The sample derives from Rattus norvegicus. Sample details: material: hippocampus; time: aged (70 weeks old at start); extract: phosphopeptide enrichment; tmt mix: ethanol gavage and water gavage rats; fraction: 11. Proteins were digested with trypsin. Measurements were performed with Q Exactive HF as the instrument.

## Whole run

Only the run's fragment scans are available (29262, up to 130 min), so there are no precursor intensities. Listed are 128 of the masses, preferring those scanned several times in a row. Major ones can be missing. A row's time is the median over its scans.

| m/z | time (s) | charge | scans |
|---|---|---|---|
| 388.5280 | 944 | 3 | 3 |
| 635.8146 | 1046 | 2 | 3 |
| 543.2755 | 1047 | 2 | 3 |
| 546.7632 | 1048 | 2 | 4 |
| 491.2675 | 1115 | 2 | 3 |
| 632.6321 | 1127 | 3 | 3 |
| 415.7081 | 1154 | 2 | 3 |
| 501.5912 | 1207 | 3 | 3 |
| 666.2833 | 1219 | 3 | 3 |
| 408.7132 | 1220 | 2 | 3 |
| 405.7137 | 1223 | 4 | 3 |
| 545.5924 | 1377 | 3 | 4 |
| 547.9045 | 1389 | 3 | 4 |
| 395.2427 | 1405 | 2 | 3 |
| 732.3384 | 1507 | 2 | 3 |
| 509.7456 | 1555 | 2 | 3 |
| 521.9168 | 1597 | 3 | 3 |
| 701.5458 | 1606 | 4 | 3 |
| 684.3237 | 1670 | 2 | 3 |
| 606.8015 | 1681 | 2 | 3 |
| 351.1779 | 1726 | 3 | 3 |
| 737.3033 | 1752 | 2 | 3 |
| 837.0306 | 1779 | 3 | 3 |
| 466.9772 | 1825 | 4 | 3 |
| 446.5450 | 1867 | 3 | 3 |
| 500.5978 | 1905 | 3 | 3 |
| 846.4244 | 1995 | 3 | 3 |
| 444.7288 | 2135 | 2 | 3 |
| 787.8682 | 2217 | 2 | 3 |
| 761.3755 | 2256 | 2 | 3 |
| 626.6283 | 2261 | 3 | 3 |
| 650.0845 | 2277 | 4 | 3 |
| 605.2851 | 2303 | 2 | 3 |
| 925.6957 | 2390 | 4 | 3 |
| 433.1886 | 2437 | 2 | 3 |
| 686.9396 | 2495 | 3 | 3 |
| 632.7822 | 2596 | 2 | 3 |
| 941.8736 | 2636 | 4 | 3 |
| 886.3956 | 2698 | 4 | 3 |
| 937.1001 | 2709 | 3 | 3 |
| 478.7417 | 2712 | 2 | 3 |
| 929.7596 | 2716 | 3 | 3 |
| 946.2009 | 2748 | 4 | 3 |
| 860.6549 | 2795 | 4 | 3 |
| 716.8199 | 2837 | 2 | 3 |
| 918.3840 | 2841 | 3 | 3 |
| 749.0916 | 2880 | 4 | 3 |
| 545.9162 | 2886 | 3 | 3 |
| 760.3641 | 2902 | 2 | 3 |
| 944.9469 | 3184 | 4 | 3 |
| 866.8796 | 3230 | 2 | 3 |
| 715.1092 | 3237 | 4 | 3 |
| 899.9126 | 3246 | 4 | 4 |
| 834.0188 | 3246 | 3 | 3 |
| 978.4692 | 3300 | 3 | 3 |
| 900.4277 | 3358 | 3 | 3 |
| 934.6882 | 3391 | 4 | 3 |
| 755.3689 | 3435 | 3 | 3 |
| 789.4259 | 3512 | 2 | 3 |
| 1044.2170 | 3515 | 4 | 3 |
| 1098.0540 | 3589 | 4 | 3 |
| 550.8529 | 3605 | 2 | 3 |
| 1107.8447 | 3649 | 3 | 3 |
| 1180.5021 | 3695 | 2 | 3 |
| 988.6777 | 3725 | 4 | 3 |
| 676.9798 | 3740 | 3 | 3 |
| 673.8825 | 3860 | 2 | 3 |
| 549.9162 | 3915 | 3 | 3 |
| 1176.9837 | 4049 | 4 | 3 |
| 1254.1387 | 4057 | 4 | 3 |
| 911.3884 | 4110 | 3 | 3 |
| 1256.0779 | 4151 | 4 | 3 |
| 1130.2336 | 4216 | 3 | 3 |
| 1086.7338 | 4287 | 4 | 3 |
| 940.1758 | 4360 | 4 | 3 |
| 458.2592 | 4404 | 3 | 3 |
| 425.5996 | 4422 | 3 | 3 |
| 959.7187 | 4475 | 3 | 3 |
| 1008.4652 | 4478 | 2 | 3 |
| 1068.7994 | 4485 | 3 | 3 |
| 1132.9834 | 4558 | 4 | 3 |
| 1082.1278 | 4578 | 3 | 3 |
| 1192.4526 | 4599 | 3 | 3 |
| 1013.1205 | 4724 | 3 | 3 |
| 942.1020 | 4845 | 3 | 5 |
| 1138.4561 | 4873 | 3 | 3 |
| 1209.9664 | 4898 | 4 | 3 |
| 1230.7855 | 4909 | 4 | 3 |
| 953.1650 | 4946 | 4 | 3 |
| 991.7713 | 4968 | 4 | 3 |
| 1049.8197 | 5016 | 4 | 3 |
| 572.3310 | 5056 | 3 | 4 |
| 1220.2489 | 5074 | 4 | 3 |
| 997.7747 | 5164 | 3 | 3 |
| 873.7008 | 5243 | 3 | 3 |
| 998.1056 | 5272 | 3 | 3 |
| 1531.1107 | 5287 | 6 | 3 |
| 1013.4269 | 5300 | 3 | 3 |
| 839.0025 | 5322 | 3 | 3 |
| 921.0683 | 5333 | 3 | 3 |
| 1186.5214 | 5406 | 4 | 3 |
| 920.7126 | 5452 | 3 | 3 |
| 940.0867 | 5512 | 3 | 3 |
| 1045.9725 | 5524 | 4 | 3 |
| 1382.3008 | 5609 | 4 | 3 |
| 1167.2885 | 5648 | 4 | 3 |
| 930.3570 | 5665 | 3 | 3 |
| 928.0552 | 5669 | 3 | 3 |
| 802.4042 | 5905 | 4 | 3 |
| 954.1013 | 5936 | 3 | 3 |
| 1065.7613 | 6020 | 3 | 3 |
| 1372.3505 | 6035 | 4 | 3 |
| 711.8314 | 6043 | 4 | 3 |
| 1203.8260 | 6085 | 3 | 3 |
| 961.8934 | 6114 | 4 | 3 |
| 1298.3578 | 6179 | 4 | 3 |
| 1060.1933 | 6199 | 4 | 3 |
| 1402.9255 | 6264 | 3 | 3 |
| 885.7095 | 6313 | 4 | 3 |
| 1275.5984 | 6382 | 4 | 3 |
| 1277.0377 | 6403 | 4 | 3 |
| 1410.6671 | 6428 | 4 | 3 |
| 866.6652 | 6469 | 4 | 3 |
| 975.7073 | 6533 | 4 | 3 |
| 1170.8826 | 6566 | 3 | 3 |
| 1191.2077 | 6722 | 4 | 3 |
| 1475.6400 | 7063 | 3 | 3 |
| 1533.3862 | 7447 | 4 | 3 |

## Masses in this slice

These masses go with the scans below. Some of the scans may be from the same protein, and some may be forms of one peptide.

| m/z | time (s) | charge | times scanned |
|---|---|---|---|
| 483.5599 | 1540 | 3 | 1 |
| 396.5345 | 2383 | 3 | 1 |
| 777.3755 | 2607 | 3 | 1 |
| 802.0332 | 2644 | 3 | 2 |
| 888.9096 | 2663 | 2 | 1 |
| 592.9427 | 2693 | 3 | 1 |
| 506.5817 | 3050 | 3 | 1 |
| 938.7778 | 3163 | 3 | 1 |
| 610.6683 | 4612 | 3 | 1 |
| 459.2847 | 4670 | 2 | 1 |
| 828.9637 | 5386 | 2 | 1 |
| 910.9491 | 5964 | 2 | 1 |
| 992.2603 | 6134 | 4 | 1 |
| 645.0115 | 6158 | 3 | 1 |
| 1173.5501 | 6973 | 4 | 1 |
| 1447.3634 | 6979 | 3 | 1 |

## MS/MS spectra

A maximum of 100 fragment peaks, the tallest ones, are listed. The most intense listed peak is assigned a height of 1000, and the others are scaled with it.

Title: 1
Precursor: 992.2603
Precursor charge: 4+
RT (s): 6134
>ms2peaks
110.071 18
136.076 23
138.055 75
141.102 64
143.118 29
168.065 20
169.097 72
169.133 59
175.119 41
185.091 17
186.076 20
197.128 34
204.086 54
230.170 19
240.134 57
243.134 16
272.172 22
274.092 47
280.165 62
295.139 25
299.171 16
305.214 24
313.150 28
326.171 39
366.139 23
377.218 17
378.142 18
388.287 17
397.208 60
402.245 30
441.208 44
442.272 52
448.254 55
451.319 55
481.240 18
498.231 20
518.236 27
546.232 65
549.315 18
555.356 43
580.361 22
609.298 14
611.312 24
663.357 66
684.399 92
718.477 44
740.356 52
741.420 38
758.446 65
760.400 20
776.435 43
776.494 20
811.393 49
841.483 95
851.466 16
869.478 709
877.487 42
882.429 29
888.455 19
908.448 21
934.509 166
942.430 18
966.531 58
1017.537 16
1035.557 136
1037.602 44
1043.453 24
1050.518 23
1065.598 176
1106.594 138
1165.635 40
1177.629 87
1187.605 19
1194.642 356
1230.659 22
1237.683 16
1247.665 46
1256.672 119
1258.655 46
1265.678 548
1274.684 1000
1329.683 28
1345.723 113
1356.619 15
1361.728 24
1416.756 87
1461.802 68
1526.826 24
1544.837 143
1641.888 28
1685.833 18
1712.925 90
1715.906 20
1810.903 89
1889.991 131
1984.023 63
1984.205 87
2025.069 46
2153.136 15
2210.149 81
Rank 1: [+304.2071]-HLEGQPVEAPVT[+79.9663]PAPSQQGLEAAPAATGTLNFGGIR
Estimated probability: 98%
Alternative assignments: none
Ion assignments: 175.12 = y1 | 402.25 = y4 | 549.32 = y5 | 663.36 = y6 | 776.44 = y7 | 877.49 = y8 | 934.51 = y9 | 1035.56 = y10 | 1106.59 = y11 | 1177.63 = y12 | 1274.68 = y13 | 1345.72 = y14 | 1416.76 = y15 | 1715.91 = y18 | 442.27 = b1 | 555.36 = b2 | 684.40 = b3 | 741.42 = b4 | 869.48 = b5 | 966.53 = b6 | 1065.60 = b7 | 1194.64 = b8 | 1265.68 = b9 | 1461.80 = b11 | 1810.90 = b14 | 1017.54 = y10-H2O | 1256.67 = y13-H2O | 851.47 = b5-H2O | 1247.67 = b9-H2O | 1544.84 = b12-H3PO4 | 1641.89 = b13-H3PO4 | 1712.93 = b14-H3PO4 | 2025.07 = b17-H3PO4 | 2153.14 = b18-H3PO4 | 2210.15 = b19-H3PO4 | 841.48 = a5 | 1037.60 = a7 | 1237.68 = a9 | 141.10 = internal AP-CO | 169.10 = internal AP | 169.13 = internal PV-CO | 185.09 = internal PS | 197.13 = internal PV | 240.13 = internal AAP | 243.13 = internal LE | 295.14 = internal PSQ-H2O | 299.17 = internal QGL | 313.15 = internal PSQ | 326.17 = internal PVE | 378.14 = internal PVT[+79.9663] | 397.21 = internal PVEA | 441.21 = internal PSQQ | 481.24 = internal PAPSQ | 498.23 = internal PSQQG | 546.23 = internal PVT[+79.9663]PA | 609.30 = internal PAPSQQ | 611.31 = internal PSQQGL | 110.07 = immonium H | 305.21 = cleaved tag

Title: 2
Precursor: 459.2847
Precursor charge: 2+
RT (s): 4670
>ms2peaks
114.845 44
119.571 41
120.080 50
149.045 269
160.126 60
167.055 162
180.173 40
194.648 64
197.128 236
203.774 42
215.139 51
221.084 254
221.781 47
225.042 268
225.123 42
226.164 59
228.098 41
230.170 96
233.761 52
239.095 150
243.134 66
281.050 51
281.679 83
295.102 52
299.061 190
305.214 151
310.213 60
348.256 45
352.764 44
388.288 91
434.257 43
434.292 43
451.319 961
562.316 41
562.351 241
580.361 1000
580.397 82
Rank 1: no confident match

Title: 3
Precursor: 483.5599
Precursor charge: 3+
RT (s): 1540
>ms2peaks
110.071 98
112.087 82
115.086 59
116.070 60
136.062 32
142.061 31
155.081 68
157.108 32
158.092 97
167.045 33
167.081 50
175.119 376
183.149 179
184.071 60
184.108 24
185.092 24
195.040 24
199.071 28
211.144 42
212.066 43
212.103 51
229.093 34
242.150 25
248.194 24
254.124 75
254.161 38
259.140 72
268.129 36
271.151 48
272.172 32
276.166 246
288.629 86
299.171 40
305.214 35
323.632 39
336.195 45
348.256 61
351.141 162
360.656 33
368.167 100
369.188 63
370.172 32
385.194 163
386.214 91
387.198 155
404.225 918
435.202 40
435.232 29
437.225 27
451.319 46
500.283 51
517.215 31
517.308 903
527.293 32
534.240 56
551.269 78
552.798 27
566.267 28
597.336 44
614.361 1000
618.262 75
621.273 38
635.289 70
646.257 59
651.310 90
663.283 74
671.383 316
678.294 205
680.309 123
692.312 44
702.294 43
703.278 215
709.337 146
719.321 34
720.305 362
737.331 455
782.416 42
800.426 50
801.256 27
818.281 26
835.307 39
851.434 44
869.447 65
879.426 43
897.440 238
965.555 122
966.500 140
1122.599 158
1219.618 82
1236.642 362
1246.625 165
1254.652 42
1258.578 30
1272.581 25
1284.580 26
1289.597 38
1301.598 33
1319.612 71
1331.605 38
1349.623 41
Rank 1: no peptide assigned

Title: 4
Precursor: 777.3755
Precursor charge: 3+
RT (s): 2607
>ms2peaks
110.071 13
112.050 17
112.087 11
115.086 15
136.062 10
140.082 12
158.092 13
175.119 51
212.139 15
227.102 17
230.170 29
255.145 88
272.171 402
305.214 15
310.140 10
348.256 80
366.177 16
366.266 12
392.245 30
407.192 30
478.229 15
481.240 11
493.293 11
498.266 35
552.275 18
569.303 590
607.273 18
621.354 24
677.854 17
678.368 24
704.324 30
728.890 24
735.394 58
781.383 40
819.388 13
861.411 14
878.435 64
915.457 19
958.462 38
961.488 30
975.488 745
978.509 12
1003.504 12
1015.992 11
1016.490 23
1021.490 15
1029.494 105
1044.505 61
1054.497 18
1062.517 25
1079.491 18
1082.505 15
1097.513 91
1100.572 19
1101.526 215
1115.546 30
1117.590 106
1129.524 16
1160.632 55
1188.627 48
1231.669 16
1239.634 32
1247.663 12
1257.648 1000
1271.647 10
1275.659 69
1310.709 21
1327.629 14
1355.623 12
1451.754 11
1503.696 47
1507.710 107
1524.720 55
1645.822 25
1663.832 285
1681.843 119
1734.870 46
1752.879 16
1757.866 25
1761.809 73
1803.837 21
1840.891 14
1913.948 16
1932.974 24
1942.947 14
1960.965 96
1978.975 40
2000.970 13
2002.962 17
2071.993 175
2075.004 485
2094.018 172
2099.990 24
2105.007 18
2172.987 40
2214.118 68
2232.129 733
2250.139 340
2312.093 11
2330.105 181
Rank 1: [+304.2071]-STQGGPERAS[+79.9663]PPPDAPEPR
Estimated probability: 99%
Alternative assignments: none
Ion assignments: 175.12 = y1 | 272.17 = y2 | 498.27 = y4 | 569.30 = y5 | 781.38 = y7 | 878.44 = y8 | 975.49 = y9 | 392.25 = b1 | 493.29 = b2 | 621.35 = b3 | 678.37 = b4 | 735.39 = b5 | 961.49 = b7 | 1117.59 = b8 | 1188.63 = b9 | 1355.62 = b10 | 1761.81 = b14 | 158.09 = y1-NH3 | 255.15 = y2-NH3 | 481.24 = y4-NH3 | 552.28 = y5-NH3 | 861.41 = y8-NH3 | 958.46 = y9-NH3 | 1044.51 = y10-H3PO4 | 1115.55 = y11-H3PO4 | 1271.65 = y12-H3PO4 | 1840.89 = y18-H3PO4 | 1100.57 = b8-NH3 | 1257.65 = b10-H3PO4 | 677.85 = b11-H3PO4++ | 1451.75 = b12-H3PO4 | 1663.83 = b14-H3PO4 | 1734.87 = b15-H3PO4 | 1960.97 = b17-H3PO4 | 1160.63 = a9 | 1327.63 = a10 | 2330.11 = precursor | 227.10 = internal PE | 310.14 = internal PPD | 407.19 = internal PPPD | 478.23 = internal PPPDA | 607.27 = internal PPDAPE | 112.09 = immonium R-NH3 | 305.21 = cleaved tag

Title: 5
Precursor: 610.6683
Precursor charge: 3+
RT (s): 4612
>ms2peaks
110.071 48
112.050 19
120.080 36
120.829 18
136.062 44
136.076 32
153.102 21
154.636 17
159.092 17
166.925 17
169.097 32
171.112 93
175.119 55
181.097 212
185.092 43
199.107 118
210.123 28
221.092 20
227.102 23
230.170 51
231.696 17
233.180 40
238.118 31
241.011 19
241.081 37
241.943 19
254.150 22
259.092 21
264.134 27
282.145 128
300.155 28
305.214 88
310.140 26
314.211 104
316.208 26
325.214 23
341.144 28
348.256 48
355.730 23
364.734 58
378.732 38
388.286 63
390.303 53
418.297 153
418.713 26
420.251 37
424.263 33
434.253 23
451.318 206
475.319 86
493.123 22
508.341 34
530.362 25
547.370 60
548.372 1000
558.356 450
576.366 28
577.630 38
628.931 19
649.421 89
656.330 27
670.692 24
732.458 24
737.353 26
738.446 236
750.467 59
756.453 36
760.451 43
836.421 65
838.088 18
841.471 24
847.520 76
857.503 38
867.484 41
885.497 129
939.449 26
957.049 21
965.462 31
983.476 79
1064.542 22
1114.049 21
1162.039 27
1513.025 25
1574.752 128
Rank 1: [+304.2071]-LGT[+79.9663]PTEPTTPK[+304.2071]
Estimated probability: 98%
Alternative assignments: none
Ion assignments: 451.32 = y1 | 548.37 = y2 | 649.42 = y3 | 325.21 = y3++ | 750.47 = y4 | 847.52 = y5 | 424.26 = y5++ | 418.30 = b1 | 475.32 = b2 | 656.33 = b3 | 983.48 = b6 | 530.36 = y2-H2O | 316.21 = y3-H2O++ | 732.46 = y4-H2O | 558.36 = b3-H3PO4 | 756.45 = b5-H3PO4 | 836.42 = b5-H2O | 885.50 = b6-H3PO4 | 965.46 = b6-H2O | 390.30 = a1 | 171.11 = internal PT-CO | 181.10 = internal PT-H2O | 199.11 = internal PT | 227.10 = internal EP | 282.15 = internal PTT-H2O | 300.16 = internal PTT | 305.21 = cleaved tag

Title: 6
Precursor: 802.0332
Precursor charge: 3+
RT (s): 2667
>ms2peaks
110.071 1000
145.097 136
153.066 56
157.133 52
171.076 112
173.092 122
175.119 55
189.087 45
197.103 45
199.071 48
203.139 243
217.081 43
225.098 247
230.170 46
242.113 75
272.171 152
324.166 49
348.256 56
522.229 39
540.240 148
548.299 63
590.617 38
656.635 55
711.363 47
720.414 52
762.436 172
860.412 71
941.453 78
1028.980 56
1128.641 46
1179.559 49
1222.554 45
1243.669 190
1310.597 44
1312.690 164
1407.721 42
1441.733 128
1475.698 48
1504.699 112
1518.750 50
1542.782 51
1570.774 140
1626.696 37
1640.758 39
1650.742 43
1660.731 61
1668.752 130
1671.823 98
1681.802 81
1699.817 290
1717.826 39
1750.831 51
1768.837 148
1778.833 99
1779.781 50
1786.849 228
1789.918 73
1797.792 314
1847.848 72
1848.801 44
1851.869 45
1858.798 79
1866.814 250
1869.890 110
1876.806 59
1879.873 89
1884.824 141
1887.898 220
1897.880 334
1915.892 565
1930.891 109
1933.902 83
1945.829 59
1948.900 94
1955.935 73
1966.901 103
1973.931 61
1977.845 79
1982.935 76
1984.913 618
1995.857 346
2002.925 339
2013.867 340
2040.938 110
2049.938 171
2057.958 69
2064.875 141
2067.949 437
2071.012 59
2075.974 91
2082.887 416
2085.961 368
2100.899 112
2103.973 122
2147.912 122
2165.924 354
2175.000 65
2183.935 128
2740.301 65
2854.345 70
Rank 1: no peptide assigned

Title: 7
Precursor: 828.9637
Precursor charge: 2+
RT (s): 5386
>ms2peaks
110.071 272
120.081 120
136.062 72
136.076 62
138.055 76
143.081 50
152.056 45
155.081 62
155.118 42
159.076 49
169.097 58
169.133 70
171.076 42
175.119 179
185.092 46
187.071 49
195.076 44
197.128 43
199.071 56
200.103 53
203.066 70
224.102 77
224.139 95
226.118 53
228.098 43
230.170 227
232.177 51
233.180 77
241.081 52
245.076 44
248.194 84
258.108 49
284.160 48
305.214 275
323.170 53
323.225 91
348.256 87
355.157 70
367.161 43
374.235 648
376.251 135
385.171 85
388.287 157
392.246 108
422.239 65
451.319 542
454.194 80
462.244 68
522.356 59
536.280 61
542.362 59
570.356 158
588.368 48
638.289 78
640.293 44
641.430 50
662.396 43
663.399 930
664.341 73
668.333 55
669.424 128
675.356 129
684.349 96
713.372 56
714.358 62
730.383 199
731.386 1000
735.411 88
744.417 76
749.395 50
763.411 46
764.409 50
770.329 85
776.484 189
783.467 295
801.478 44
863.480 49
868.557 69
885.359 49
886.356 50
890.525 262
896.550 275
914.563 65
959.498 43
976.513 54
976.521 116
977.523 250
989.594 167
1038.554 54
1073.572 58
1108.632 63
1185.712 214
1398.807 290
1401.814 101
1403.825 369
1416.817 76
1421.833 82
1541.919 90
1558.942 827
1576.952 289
Rank 1: [+304.2071]-S[+79.9663]PVVNLPDK[+304.2071]
Estimated probability: 99%
Alternative assignments: none
Ion assignments: 451.32 = y1 | 663.40 = y3 | 776.48 = y4 | 890.53 = y5 | 989.59 = y6 | 1185.71 = y8 | 668.33 = b3 | 570.36 = b3-H3PO4 | 669.42 = b4-H3PO4 | 749.40 = b4-H2O | 783.47 = b5-H3PO4 | 896.55 = b6-H3PO4 | 976.52 = b6-H2O | 1073.57 = b7-H2O | 1108.63 = b8-H3PO4 | 305.21 = cleaved tag

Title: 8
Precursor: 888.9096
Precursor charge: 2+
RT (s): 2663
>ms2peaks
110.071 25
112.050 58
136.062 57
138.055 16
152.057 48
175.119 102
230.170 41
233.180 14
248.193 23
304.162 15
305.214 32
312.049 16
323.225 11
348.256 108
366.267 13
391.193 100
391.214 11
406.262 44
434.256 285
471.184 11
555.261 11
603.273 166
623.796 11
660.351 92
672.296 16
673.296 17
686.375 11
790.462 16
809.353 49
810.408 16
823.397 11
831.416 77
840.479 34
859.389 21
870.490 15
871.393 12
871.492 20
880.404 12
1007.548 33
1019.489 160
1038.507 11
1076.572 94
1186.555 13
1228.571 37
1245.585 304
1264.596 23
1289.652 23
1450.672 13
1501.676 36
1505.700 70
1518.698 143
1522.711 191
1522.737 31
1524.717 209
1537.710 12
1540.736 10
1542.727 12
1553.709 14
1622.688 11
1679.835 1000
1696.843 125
Rank 1: [+304.2071]-EPEPLHS[+79.9663]PDSER
Estimated probability: 99%
Alternative assignments: none
Ion assignments: 175.12 = y1 | 304.16 = y2 | 391.19 = y3 | 603.27 = y5 | 434.26 = b1 | 660.35 = b3 | 870.49 = b5 | 1007.55 = b6 | 809.35 = y7-H3PO4 | 1019.49 = y9-H3PO4 | 1245.59 = y11-H3PO4 | 1076.57 = b7-H3PO4 | 406.26 = a1 | 880.40 = precursor-NH3++ | 110.07 = immonium H | 305.21 = cleaved tag

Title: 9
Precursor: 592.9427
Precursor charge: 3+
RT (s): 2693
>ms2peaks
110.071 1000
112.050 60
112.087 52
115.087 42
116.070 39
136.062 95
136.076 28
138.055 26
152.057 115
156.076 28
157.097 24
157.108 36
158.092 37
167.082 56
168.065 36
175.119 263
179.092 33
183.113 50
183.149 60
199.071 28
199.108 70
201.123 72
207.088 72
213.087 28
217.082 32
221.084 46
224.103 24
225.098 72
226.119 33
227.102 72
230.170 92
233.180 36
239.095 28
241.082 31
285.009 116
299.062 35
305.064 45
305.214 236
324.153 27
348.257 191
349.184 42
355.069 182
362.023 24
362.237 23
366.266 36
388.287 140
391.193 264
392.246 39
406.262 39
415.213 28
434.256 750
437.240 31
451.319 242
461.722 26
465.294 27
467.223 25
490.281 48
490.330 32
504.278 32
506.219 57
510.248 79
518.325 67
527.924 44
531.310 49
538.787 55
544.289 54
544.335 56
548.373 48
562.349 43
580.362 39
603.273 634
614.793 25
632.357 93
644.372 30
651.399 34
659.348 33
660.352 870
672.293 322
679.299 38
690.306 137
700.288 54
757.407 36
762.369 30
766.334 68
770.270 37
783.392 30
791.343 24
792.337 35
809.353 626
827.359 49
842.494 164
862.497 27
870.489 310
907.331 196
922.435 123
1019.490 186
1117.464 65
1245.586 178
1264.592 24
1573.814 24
Same neutral mass as scan 8, at another charge. Shared peaks include scan 8's b1, b3, b5, y1, y3 and y5.
Rank 1: [+304.2071]-EPEPLHS[+79.9663]PDSER
Estimated probability: 99%
Alternative assignments: none
Ion assignments: 175.12 = y1 | 391.19 = y3 | 506.22 = y4 | 603.27 = y5 | 770.27 = y6 | 907.33 = y7 | 1117.46 = y9 | 434.26 = b1 | 531.31 = b2 | 660.35 = b3 | 757.41 = b4 | 870.49 = b5 | 504.28 = b6++ | 157.11 = y1-H2O | 158.09 = y1-NH3 | 809.35 = y7-H3PO4 | 922.44 = y8-H3PO4 | 461.72 = y8-H3PO4++ | 1019.49 = y9-H3PO4 | 510.25 = y9-H3PO4++ | 1245.59 = y11-H3PO4 | 538.79 = b7-H3PO4++ | 406.26 = a1 | 632.36 = a3 | 842.49 = a5 | 199.07 = internal SE-H2O | 199.11 = internal PE-CO | 213.09 = internal PD | 217.08 = internal SE | 227.10 = internal PE | 305.06 = internal HS[+79.9663] | 324.15 = internal PEP | 437.24 = internal PEPL | 110.07 = immonium H | 112.09 = immonium R-NH3 | 305.21 = cleaved tag

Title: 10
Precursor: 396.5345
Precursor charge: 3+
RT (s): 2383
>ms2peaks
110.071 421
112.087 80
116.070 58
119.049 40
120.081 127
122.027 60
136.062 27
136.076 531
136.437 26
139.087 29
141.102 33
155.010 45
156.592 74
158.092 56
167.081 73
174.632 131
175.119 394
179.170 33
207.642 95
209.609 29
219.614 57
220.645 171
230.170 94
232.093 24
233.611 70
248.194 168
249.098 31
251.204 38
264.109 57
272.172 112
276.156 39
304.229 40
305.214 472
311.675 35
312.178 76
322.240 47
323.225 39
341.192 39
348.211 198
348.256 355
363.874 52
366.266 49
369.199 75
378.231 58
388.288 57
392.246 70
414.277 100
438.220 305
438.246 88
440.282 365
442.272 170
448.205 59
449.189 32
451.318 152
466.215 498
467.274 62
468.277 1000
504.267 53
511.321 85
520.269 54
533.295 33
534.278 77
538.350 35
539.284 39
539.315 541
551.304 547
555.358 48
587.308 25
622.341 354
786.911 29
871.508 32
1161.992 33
Rank 1: [+304.2071]-YALS[+79.9663]GHR
Estimated probability: 99%
Alternative assignments: none
Ion assignments: 175.12 = y1 | 312.18 = y2 | 156.59 = y2++ | 369.20 = y3 | 468.28 = b1 | 539.32 = b2 | 158.09 = y1-NH3 | 438.22 = y4-H3PO4 | 219.61 = y4-H3PO4++ | 551.30 = y5-H3PO4 | 276.16 = y5-H3PO4++ | 622.34 = y6-H3PO4 | 311.68 = y6-H3PO4++ | 440.28 = a1 | 511.32 = a2 | 363.87 = precursor-H3PO4+++ | 110.07 = immonium H | 112.09 = immonium R-NH3 | 136.08 = immonium Y | 305.21 = cleaved tag

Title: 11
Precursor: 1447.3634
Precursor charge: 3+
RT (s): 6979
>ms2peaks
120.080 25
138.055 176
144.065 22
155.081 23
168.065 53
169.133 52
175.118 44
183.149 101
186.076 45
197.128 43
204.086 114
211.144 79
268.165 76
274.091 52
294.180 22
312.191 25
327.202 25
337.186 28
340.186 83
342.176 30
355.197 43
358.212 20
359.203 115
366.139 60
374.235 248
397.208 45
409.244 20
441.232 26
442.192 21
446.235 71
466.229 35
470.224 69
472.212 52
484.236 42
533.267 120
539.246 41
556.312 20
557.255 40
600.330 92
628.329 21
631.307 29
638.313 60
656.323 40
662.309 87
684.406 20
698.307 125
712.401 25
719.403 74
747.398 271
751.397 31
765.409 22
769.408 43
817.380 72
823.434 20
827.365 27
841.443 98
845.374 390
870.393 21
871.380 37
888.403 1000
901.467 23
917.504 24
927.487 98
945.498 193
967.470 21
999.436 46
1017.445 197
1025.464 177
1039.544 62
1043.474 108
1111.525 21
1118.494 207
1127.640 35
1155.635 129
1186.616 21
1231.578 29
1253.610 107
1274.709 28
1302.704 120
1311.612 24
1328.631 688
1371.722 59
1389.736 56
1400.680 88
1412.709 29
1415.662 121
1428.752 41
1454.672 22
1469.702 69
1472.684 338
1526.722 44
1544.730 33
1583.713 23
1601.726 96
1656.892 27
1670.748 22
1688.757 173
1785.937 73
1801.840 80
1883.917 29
Rank 1: [+304.2071]-S[+79.9663]PEFPTPLFSGPLEPVASDSVLSEGSPLTEPEESSPSR
Estimated probability: 99%
Alternative assignments: none
Ion assignments: 175.12 = y1 | 359.20 = y3 | 446.24 = y4 | 533.27 = y5 | 662.31 = y6 | 888.40 = y8 | 1017.45 = y9 | 1118.49 = y10 | 1231.58 = y11 | 1328.63 = y12 | 1415.66 = y13 | 1472.68 = y14 | 1601.73 = y15 | 1688.76 = y16 | 1801.84 = y17 | 472.21 = b1 | 698.31 = b3 | 845.37 = b4 | 1043.47 = b6 | 1253.61 = b8 | 1400.68 = b9 | 1544.73 = b11 | 1883.92 = b14 | 342.18 = y3-NH3 | 870.39 = y8-H2O | 871.38 = y8-NH3 | 999.44 = y9-H2O | 1311.61 = y12-NH3 | 1454.67 = y14-H2O | 1583.71 = y15-H2O | 1670.75 = y16-H2O | 600.33 = b3-H3PO4 | 747.40 = b4-H3PO4 | 827.37 = b4-H2O | 945.50 = b6-H3PO4 | 1025.46 = b6-H2O | 1155.64 = b8-H3PO4 | 1302.70 = b9-H3PO4 | 1389.74 = b10-H3PO4 | 1469.70 = b10-H2O | 1526.72 = b11-H2O | 1656.89 = b13-H3PO4 | 1785.94 = b14-H3PO4 | 817.38 = a4 | 155.08 = internal GP | 169.13 = internal PV-CO | 183.15 = internal PL-CO | 197.13 = internal PV | 211.14 = internal PL | 268.17 = internal GPL | 294.18 = internal TPL-H2O | 312.19 = internal TPL | 340.19 = internal PLE | 355.20 = internal SGPL | 358.21 = internal PLF | 397.21 = internal GPLE | 409.24 = internal PTPL | 441.23 = internal PLTE | 470.22 = internal PVASD | 556.31 = internal PTPLF | 557.26 = internal PVASDS | 120.08 = immonium F

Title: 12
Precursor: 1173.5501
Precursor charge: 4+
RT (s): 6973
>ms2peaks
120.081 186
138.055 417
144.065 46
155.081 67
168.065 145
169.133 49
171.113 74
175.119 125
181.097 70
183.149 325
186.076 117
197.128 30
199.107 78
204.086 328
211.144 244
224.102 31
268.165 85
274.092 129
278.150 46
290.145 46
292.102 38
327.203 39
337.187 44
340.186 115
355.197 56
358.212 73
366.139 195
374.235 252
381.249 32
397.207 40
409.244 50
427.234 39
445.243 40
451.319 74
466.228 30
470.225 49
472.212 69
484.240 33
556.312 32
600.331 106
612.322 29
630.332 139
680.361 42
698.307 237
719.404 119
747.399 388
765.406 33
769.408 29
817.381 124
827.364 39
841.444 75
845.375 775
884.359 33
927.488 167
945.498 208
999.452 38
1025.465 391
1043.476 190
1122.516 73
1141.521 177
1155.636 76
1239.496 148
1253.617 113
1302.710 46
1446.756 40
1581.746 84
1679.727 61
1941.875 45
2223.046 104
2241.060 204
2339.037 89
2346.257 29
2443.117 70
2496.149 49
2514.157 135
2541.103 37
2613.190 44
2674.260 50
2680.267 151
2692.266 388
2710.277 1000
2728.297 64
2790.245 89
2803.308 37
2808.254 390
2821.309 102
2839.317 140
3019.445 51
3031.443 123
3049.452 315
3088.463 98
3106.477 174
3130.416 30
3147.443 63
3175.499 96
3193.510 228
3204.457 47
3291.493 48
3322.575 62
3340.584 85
Relative to scan 11, this peptide measures about 351.10 Da heavier. Shared peaks include scan 11's b1, b3, b4, b6, b8 and y1. Moved by the same mass: that scan's y5 to 884.36 (y7 here), y8 to 1239.50 (y10 here), y12 to 1679.73 (y14 here).
Rank 1: [+304.2071]-S[+79.9663]PEFPTPLFSGPLEPVASDSVLSEGSPLTEPEESS[+79.9663]PSRDR
Estimated probability: 70%
Alternative assignments: [+304.2071]-S[+79.9663]PEFPTPLFSGPLEPVASDSVLSEGSPLTEPEES[+79.9663]SPSRDR 25%
The site of the modification is ambiguous.
Ion assignments (first sequence): 175.12 = y1 | 290.15 = y2 | 630.33 = y5 | 884.36 = y7 | 1239.50 = y10 | 1679.73 = y14 | 2339.04 = y21 | 2541.10 = y23 | 2808.25 = y26 | 3147.44 = y29 | 3204.46 = y30 | 3291.49 = y31 | 472.21 = b1 | 698.31 = b3 | 845.38 = b4 | 1043.48 = b6 | 1253.62 = b8 | 612.32 = y5-H2O | 1141.52 = y10-H3PO4 | 1581.75 = y14-H3PO4 | 1941.88 = y18-H3PO4 | 2241.06 = y21-H3PO4 | 2443.12 = y23-H3PO4 | 2514.16 = y24-H3PO4 | 2710.28 = y26-H3PO4 | 2790.25 = y26-H2O | 2839.32 = y27-H3PO4 | 3049.45 = y29-H3PO4 | 3130.42 = y29-NH3 | 3106.48 = y30-H3PO4 | 3193.51 = y31-H3PO4 | 3340.58 = y32-H3PO4 | 600.33 = b3-H3PO4 | 747.40 = b4-H3PO4 | 827.36 = b4-H2O | 945.50 = b6-H3PO4 | 1025.47 = b6-H2O | 1122.52 = b7-H2O | 1155.64 = b8-H3PO4 | 1302.71 = b9-H3PO4 | 1446.76 = b11-H3PO4 | 817.38 = a4 | 155.08 = internal GP | 169.13 = internal PV-CO | 171.11 = internal VA | 181.10 = internal PT-H2O | 183.15 = internal PL-CO | 197.13 = internal PV | 199.11 = internal PT | 211.14 = internal PL | 268.17 = internal GPL | 340.19 = internal PLE | 355.20 = internal SGPL | 358.21 = internal PLF | 397.21 = internal GPLE | 409.24 = internal PTPL | 445.24 = internal PLFS | 470.23 = internal PVASD | 556.31 = internal PTPLF | 120.08 = immonium F

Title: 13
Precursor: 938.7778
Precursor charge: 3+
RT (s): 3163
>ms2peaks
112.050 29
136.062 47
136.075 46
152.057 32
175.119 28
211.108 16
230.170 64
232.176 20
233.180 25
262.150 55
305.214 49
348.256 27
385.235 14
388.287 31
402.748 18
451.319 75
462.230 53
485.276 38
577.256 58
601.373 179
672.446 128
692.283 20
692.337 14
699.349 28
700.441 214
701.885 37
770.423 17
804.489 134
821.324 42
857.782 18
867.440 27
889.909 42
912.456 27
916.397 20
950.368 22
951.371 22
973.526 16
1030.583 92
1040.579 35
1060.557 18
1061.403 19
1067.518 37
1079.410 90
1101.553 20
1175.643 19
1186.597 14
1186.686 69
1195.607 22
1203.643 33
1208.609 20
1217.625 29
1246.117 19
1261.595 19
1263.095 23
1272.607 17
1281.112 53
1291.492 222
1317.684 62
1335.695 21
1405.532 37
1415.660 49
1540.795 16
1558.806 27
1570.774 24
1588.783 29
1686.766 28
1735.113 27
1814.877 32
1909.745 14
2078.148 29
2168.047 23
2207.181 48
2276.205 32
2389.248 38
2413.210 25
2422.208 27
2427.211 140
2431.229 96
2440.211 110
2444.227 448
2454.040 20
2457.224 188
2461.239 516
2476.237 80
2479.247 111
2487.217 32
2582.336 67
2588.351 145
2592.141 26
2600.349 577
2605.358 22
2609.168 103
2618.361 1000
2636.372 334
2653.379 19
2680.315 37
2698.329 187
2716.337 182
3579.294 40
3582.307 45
Rank 1: [+42.0106]-S[+79.9663]VNSEK[+304.2071]SS[+79.9663]SSERPEPQQK[+304.2071]
Estimated probability: 35%
Alternative assignments: [+42.0106]-S[+79.9663]VNSEK[+304.2071]SSS[+79.9663]SERPEPQQK[+304.2071] 30%; [+42.0106]-SVNS[+79.9663]EK[+304.2071]SS[+79.9663]SSERPEPQQK[+304.2071] 10%; [+42.0106]-SVNS[+79.9663]EK[+304.2071]SSS[+79.9663]SERPEPQQK[+304.2071] 10%
The site of the modification is ambiguous.
Ion assignments (first sequence): 451.32 = y1 | 804.49 = y4 | 402.75 = y4++ | 1030.58 = y6 | 1186.69 = y7 | 701.89 = y9++ | 1558.81 = y11-H3PO4 | 2078.15 = y13-H3PO4 | 2207.18 = y14-H3PO4 | 211.11 = b2-H3PO4 | 973.53 = b6-H3PO4 | 1060.56 = b7-H3PO4 | 1686.77 = b12-H3PO4 | 305.21 = cleaved tag

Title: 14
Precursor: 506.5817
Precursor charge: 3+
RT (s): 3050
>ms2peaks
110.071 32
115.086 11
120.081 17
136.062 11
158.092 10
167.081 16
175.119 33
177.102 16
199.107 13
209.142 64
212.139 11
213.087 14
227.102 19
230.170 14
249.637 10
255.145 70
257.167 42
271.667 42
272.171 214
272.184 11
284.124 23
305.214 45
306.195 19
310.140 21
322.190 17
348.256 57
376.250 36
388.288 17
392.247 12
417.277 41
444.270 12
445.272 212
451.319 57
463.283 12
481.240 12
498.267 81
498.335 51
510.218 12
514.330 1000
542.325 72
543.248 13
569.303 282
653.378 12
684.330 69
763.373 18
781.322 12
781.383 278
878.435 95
Compared with scan 4, this peptide measures about 812.38 Da lighter. Recurring here: scan 4's y1, y2, y4, y5, y7 and y8. Moved by the same mass: that scan's b9 to 376.25 (b1 here), b10 to 543.25 (b2 here).
Rank 1: [+304.2071]-AS[+79.9663]PPPDAPEPR
Estimated probability: 99%
Alternative assignments: none
Ion assignments: 175.12 = y1 | 272.17 = y2 | 498.27 = y4 | 249.64 = y4++ | 569.30 = y5 | 684.33 = y6 | 781.38 = y7 | 878.44 = y8 | 376.25 = b1 | 543.25 = b2 | 158.09 = y1-NH3 | 255.15 = y2-NH3 | 481.24 = y4-NH3 | 763.37 = y7-H2O | 445.27 = b2-H3PO4 | 542.33 = b3-H3PO4 | 348.26 = a1 | 199.11 = internal PE-CO | 213.09 = internal PD | 227.10 = internal PE | 284.12 = internal PDA | 310.14 = internal PPD | 510.22 = internal PDAPE | 305.21 = cleaved tag

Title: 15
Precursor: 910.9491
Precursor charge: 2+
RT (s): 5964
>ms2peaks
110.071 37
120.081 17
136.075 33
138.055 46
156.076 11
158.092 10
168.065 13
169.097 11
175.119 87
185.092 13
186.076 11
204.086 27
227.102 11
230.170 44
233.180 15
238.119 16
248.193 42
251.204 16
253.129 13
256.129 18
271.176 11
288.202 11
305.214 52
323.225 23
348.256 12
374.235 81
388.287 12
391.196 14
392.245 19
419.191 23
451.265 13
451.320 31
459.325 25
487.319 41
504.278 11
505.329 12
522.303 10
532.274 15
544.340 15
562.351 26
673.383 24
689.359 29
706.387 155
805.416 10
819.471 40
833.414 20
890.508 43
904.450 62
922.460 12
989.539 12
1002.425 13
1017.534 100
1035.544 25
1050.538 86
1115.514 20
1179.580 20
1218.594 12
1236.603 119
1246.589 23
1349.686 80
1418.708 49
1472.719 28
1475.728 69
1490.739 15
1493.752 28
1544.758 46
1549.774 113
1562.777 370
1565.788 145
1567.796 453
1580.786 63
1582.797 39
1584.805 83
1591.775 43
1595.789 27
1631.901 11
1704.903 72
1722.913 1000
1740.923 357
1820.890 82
Rank 1: [+304.2071]-S[+79.9663]IGEC[+57.0215]ALPSAYIR
Estimated probability: 99%
Alternative assignments: none
Ion assignments: 175.12 = y1 | 288.20 = y2 | 451.27 = y3 | 522.30 = y4 | 706.39 = y6 | 819.47 = y7 | 890.51 = y8 | 1050.54 = y9 | 1179.58 = y10 | 1236.60 = y11 | 1349.69 = y12 | 1002.43 = b6 | 1115.51 = b7 | 158.09 = y1-NH3 | 271.18 = y2-NH3 | 689.36 = y6-NH3 | 1218.59 = y11-H2O | 487.32 = b2-H3PO4 | 544.34 = b3-H3PO4 | 673.38 = b4-H3PO4 | 833.41 = b5-H3PO4 | 904.45 = b6-H3PO4 | 1017.53 = b7-H3PO4 | 1820.89 = precursor | 238.12 = internal PSA-H2O | 256.13 = internal PSA | 419.19 = internal PSAY | 532.27 = internal PSAYI | 136.08 = immonium Y | 305.21 = cleaved tag

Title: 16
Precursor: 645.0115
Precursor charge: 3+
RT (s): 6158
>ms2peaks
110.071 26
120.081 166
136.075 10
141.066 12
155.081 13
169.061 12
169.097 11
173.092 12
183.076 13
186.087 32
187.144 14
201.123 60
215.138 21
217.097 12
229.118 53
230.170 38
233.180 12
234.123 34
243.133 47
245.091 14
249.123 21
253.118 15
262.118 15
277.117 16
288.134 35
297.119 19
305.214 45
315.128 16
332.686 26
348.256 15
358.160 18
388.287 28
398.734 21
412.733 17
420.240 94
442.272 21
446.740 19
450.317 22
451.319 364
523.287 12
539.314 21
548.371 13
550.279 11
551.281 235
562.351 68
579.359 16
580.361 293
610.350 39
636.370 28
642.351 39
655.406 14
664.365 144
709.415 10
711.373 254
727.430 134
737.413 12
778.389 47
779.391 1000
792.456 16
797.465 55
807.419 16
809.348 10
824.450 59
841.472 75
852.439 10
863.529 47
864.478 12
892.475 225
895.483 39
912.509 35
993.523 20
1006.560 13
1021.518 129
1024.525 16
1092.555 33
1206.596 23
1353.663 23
Rank 1: [+304.2071]-DMIDLEANFEK[+304.2071]
Estimated probability: 99%
Alternative assignments: none
Ion assignments: 451.32 = y1 | 580.36 = y2 | 727.43 = y3 | 841.47 = y4 | 912.51 = y5 | 420.24 = b1 | 551.28 = b2 | 664.37 = b3 | 779.39 = b4 | 892.48 = b5 | 1021.52 = b6 | 1092.56 = b7 | 1206.60 = b8 | 1353.66 = b9 | 562.35 = y2-H2O | 709.42 = y3-H2O | 824.45 = y4-NH3 | 895.48 = y5-NH3 | 1024.53 = y6-NH3 | 523.29 = a2 | 636.37 = a3 | 864.48 = a5 | 993.52 = a6 | 186.09 = internal AN | 201.12 = internal ID-CO | 215.14 = internal LE-CO | 229.12 = internal ID | 234.12 = internal NF-CO | 243.13 = internal LE | 249.12 = internal FE-CO | 262.12 = internal NF | 277.12 = internal FE | 297.12 = internal EAN-H2O | 315.13 = internal EAN | 358.16 = internal DLE | 120.08 = immonium F | 305.21 = cleaved tag

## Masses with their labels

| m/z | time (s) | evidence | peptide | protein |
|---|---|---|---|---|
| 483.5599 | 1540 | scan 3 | unknown | - |
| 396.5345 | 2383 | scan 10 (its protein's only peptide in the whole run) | [+304.2071]-YALS[+79.9663]GHR | Pafah1b1 (rests on one peptide) |
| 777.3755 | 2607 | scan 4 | [+304.2071]-STQGGPERAS[+79.9663]PPPDAPEPR | Mapk4 |
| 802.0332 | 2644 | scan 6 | unknown | - |
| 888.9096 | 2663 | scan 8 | [+304.2071]-EPEPLHS[+79.9663]PDSER | Ralgapa1 |
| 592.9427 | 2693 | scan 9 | [+304.2071]-EPEPLHS[+79.9663]PDSER | Ralgapa1 |
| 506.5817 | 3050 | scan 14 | [+304.2071]-AS[+79.9663]PPPDAPEPR | Mapk4 |
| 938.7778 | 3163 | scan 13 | [+42.0106]-S[+79.9663]VNSEK[+304.2071]SS[+79.9663]SSERPEPQQK[+304.2071] (site uncertain) | Srpk2 |
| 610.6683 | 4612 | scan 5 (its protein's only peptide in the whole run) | [+304.2071]-LGT[+79.9663]PTEPTTPK[+304.2071] | Arhgap33 (rests on one peptide) |
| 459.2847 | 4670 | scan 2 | unknown | - |
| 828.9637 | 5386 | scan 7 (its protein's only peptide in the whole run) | [+304.2071]-S[+79.9663]PVVNLPDK[+304.2071] | Aplf (rests on one peptide) |
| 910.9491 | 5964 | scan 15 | [+304.2071]-S[+79.9663]IGEC[+57.0215]ALPSAYIR | Ralgapa1 |
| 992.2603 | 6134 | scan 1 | [+304.2071]-HLEGQPVEAPVT[+79.9663]PAPSQQGLEAAPAATGTLNFGGIR | Atp6v0a1 |
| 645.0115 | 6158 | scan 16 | [+304.2071]-DMIDLEANFEK[+304.2071] | Atp6v0a1 |
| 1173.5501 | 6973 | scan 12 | [+304.2071]-S[+79.9663]PEFPTPLFSGPLEPVASDSVLSEGSPLTEPEESS[+79.9663]PSRDR (site uncertain) | Srpk2 |
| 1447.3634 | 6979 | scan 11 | [+304.2071]-S[+79.9663]PEFPTPLFSGPLEPVASDSVLSEGSPLTEPEESSPSR | Srpk2 |

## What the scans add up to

- Scans 1 and 16: 2 peptides of V-type proton ATPase subunit a (Atp6v0a1, A0ABK0LQM6). These scans cover residues 93-103 and 668-703 of its 863 residues.
- Scans 4 and 14: 2 peptides of Mitogen-activated protein kinase 4 (Mapk4, G3V9J9). These scans cover residues 495-513 of its 583 residues.
- Scans 8, 9 and 15: 2 peptides of Ral GTPase activating protein catalytic subunit alpha 1 (Ralgapa1, A0A8I5Y6U1). These scans cover residues 760-772 and 1974-1985 of its 2538 residues.
- Scans 11, 12 and 13: 3 peptides of non-specific serine/threonine protein kinase (Srpk2, A0A8I5ZPE5). These scans cover residues 39-56 and 480-519 of its 718 residues.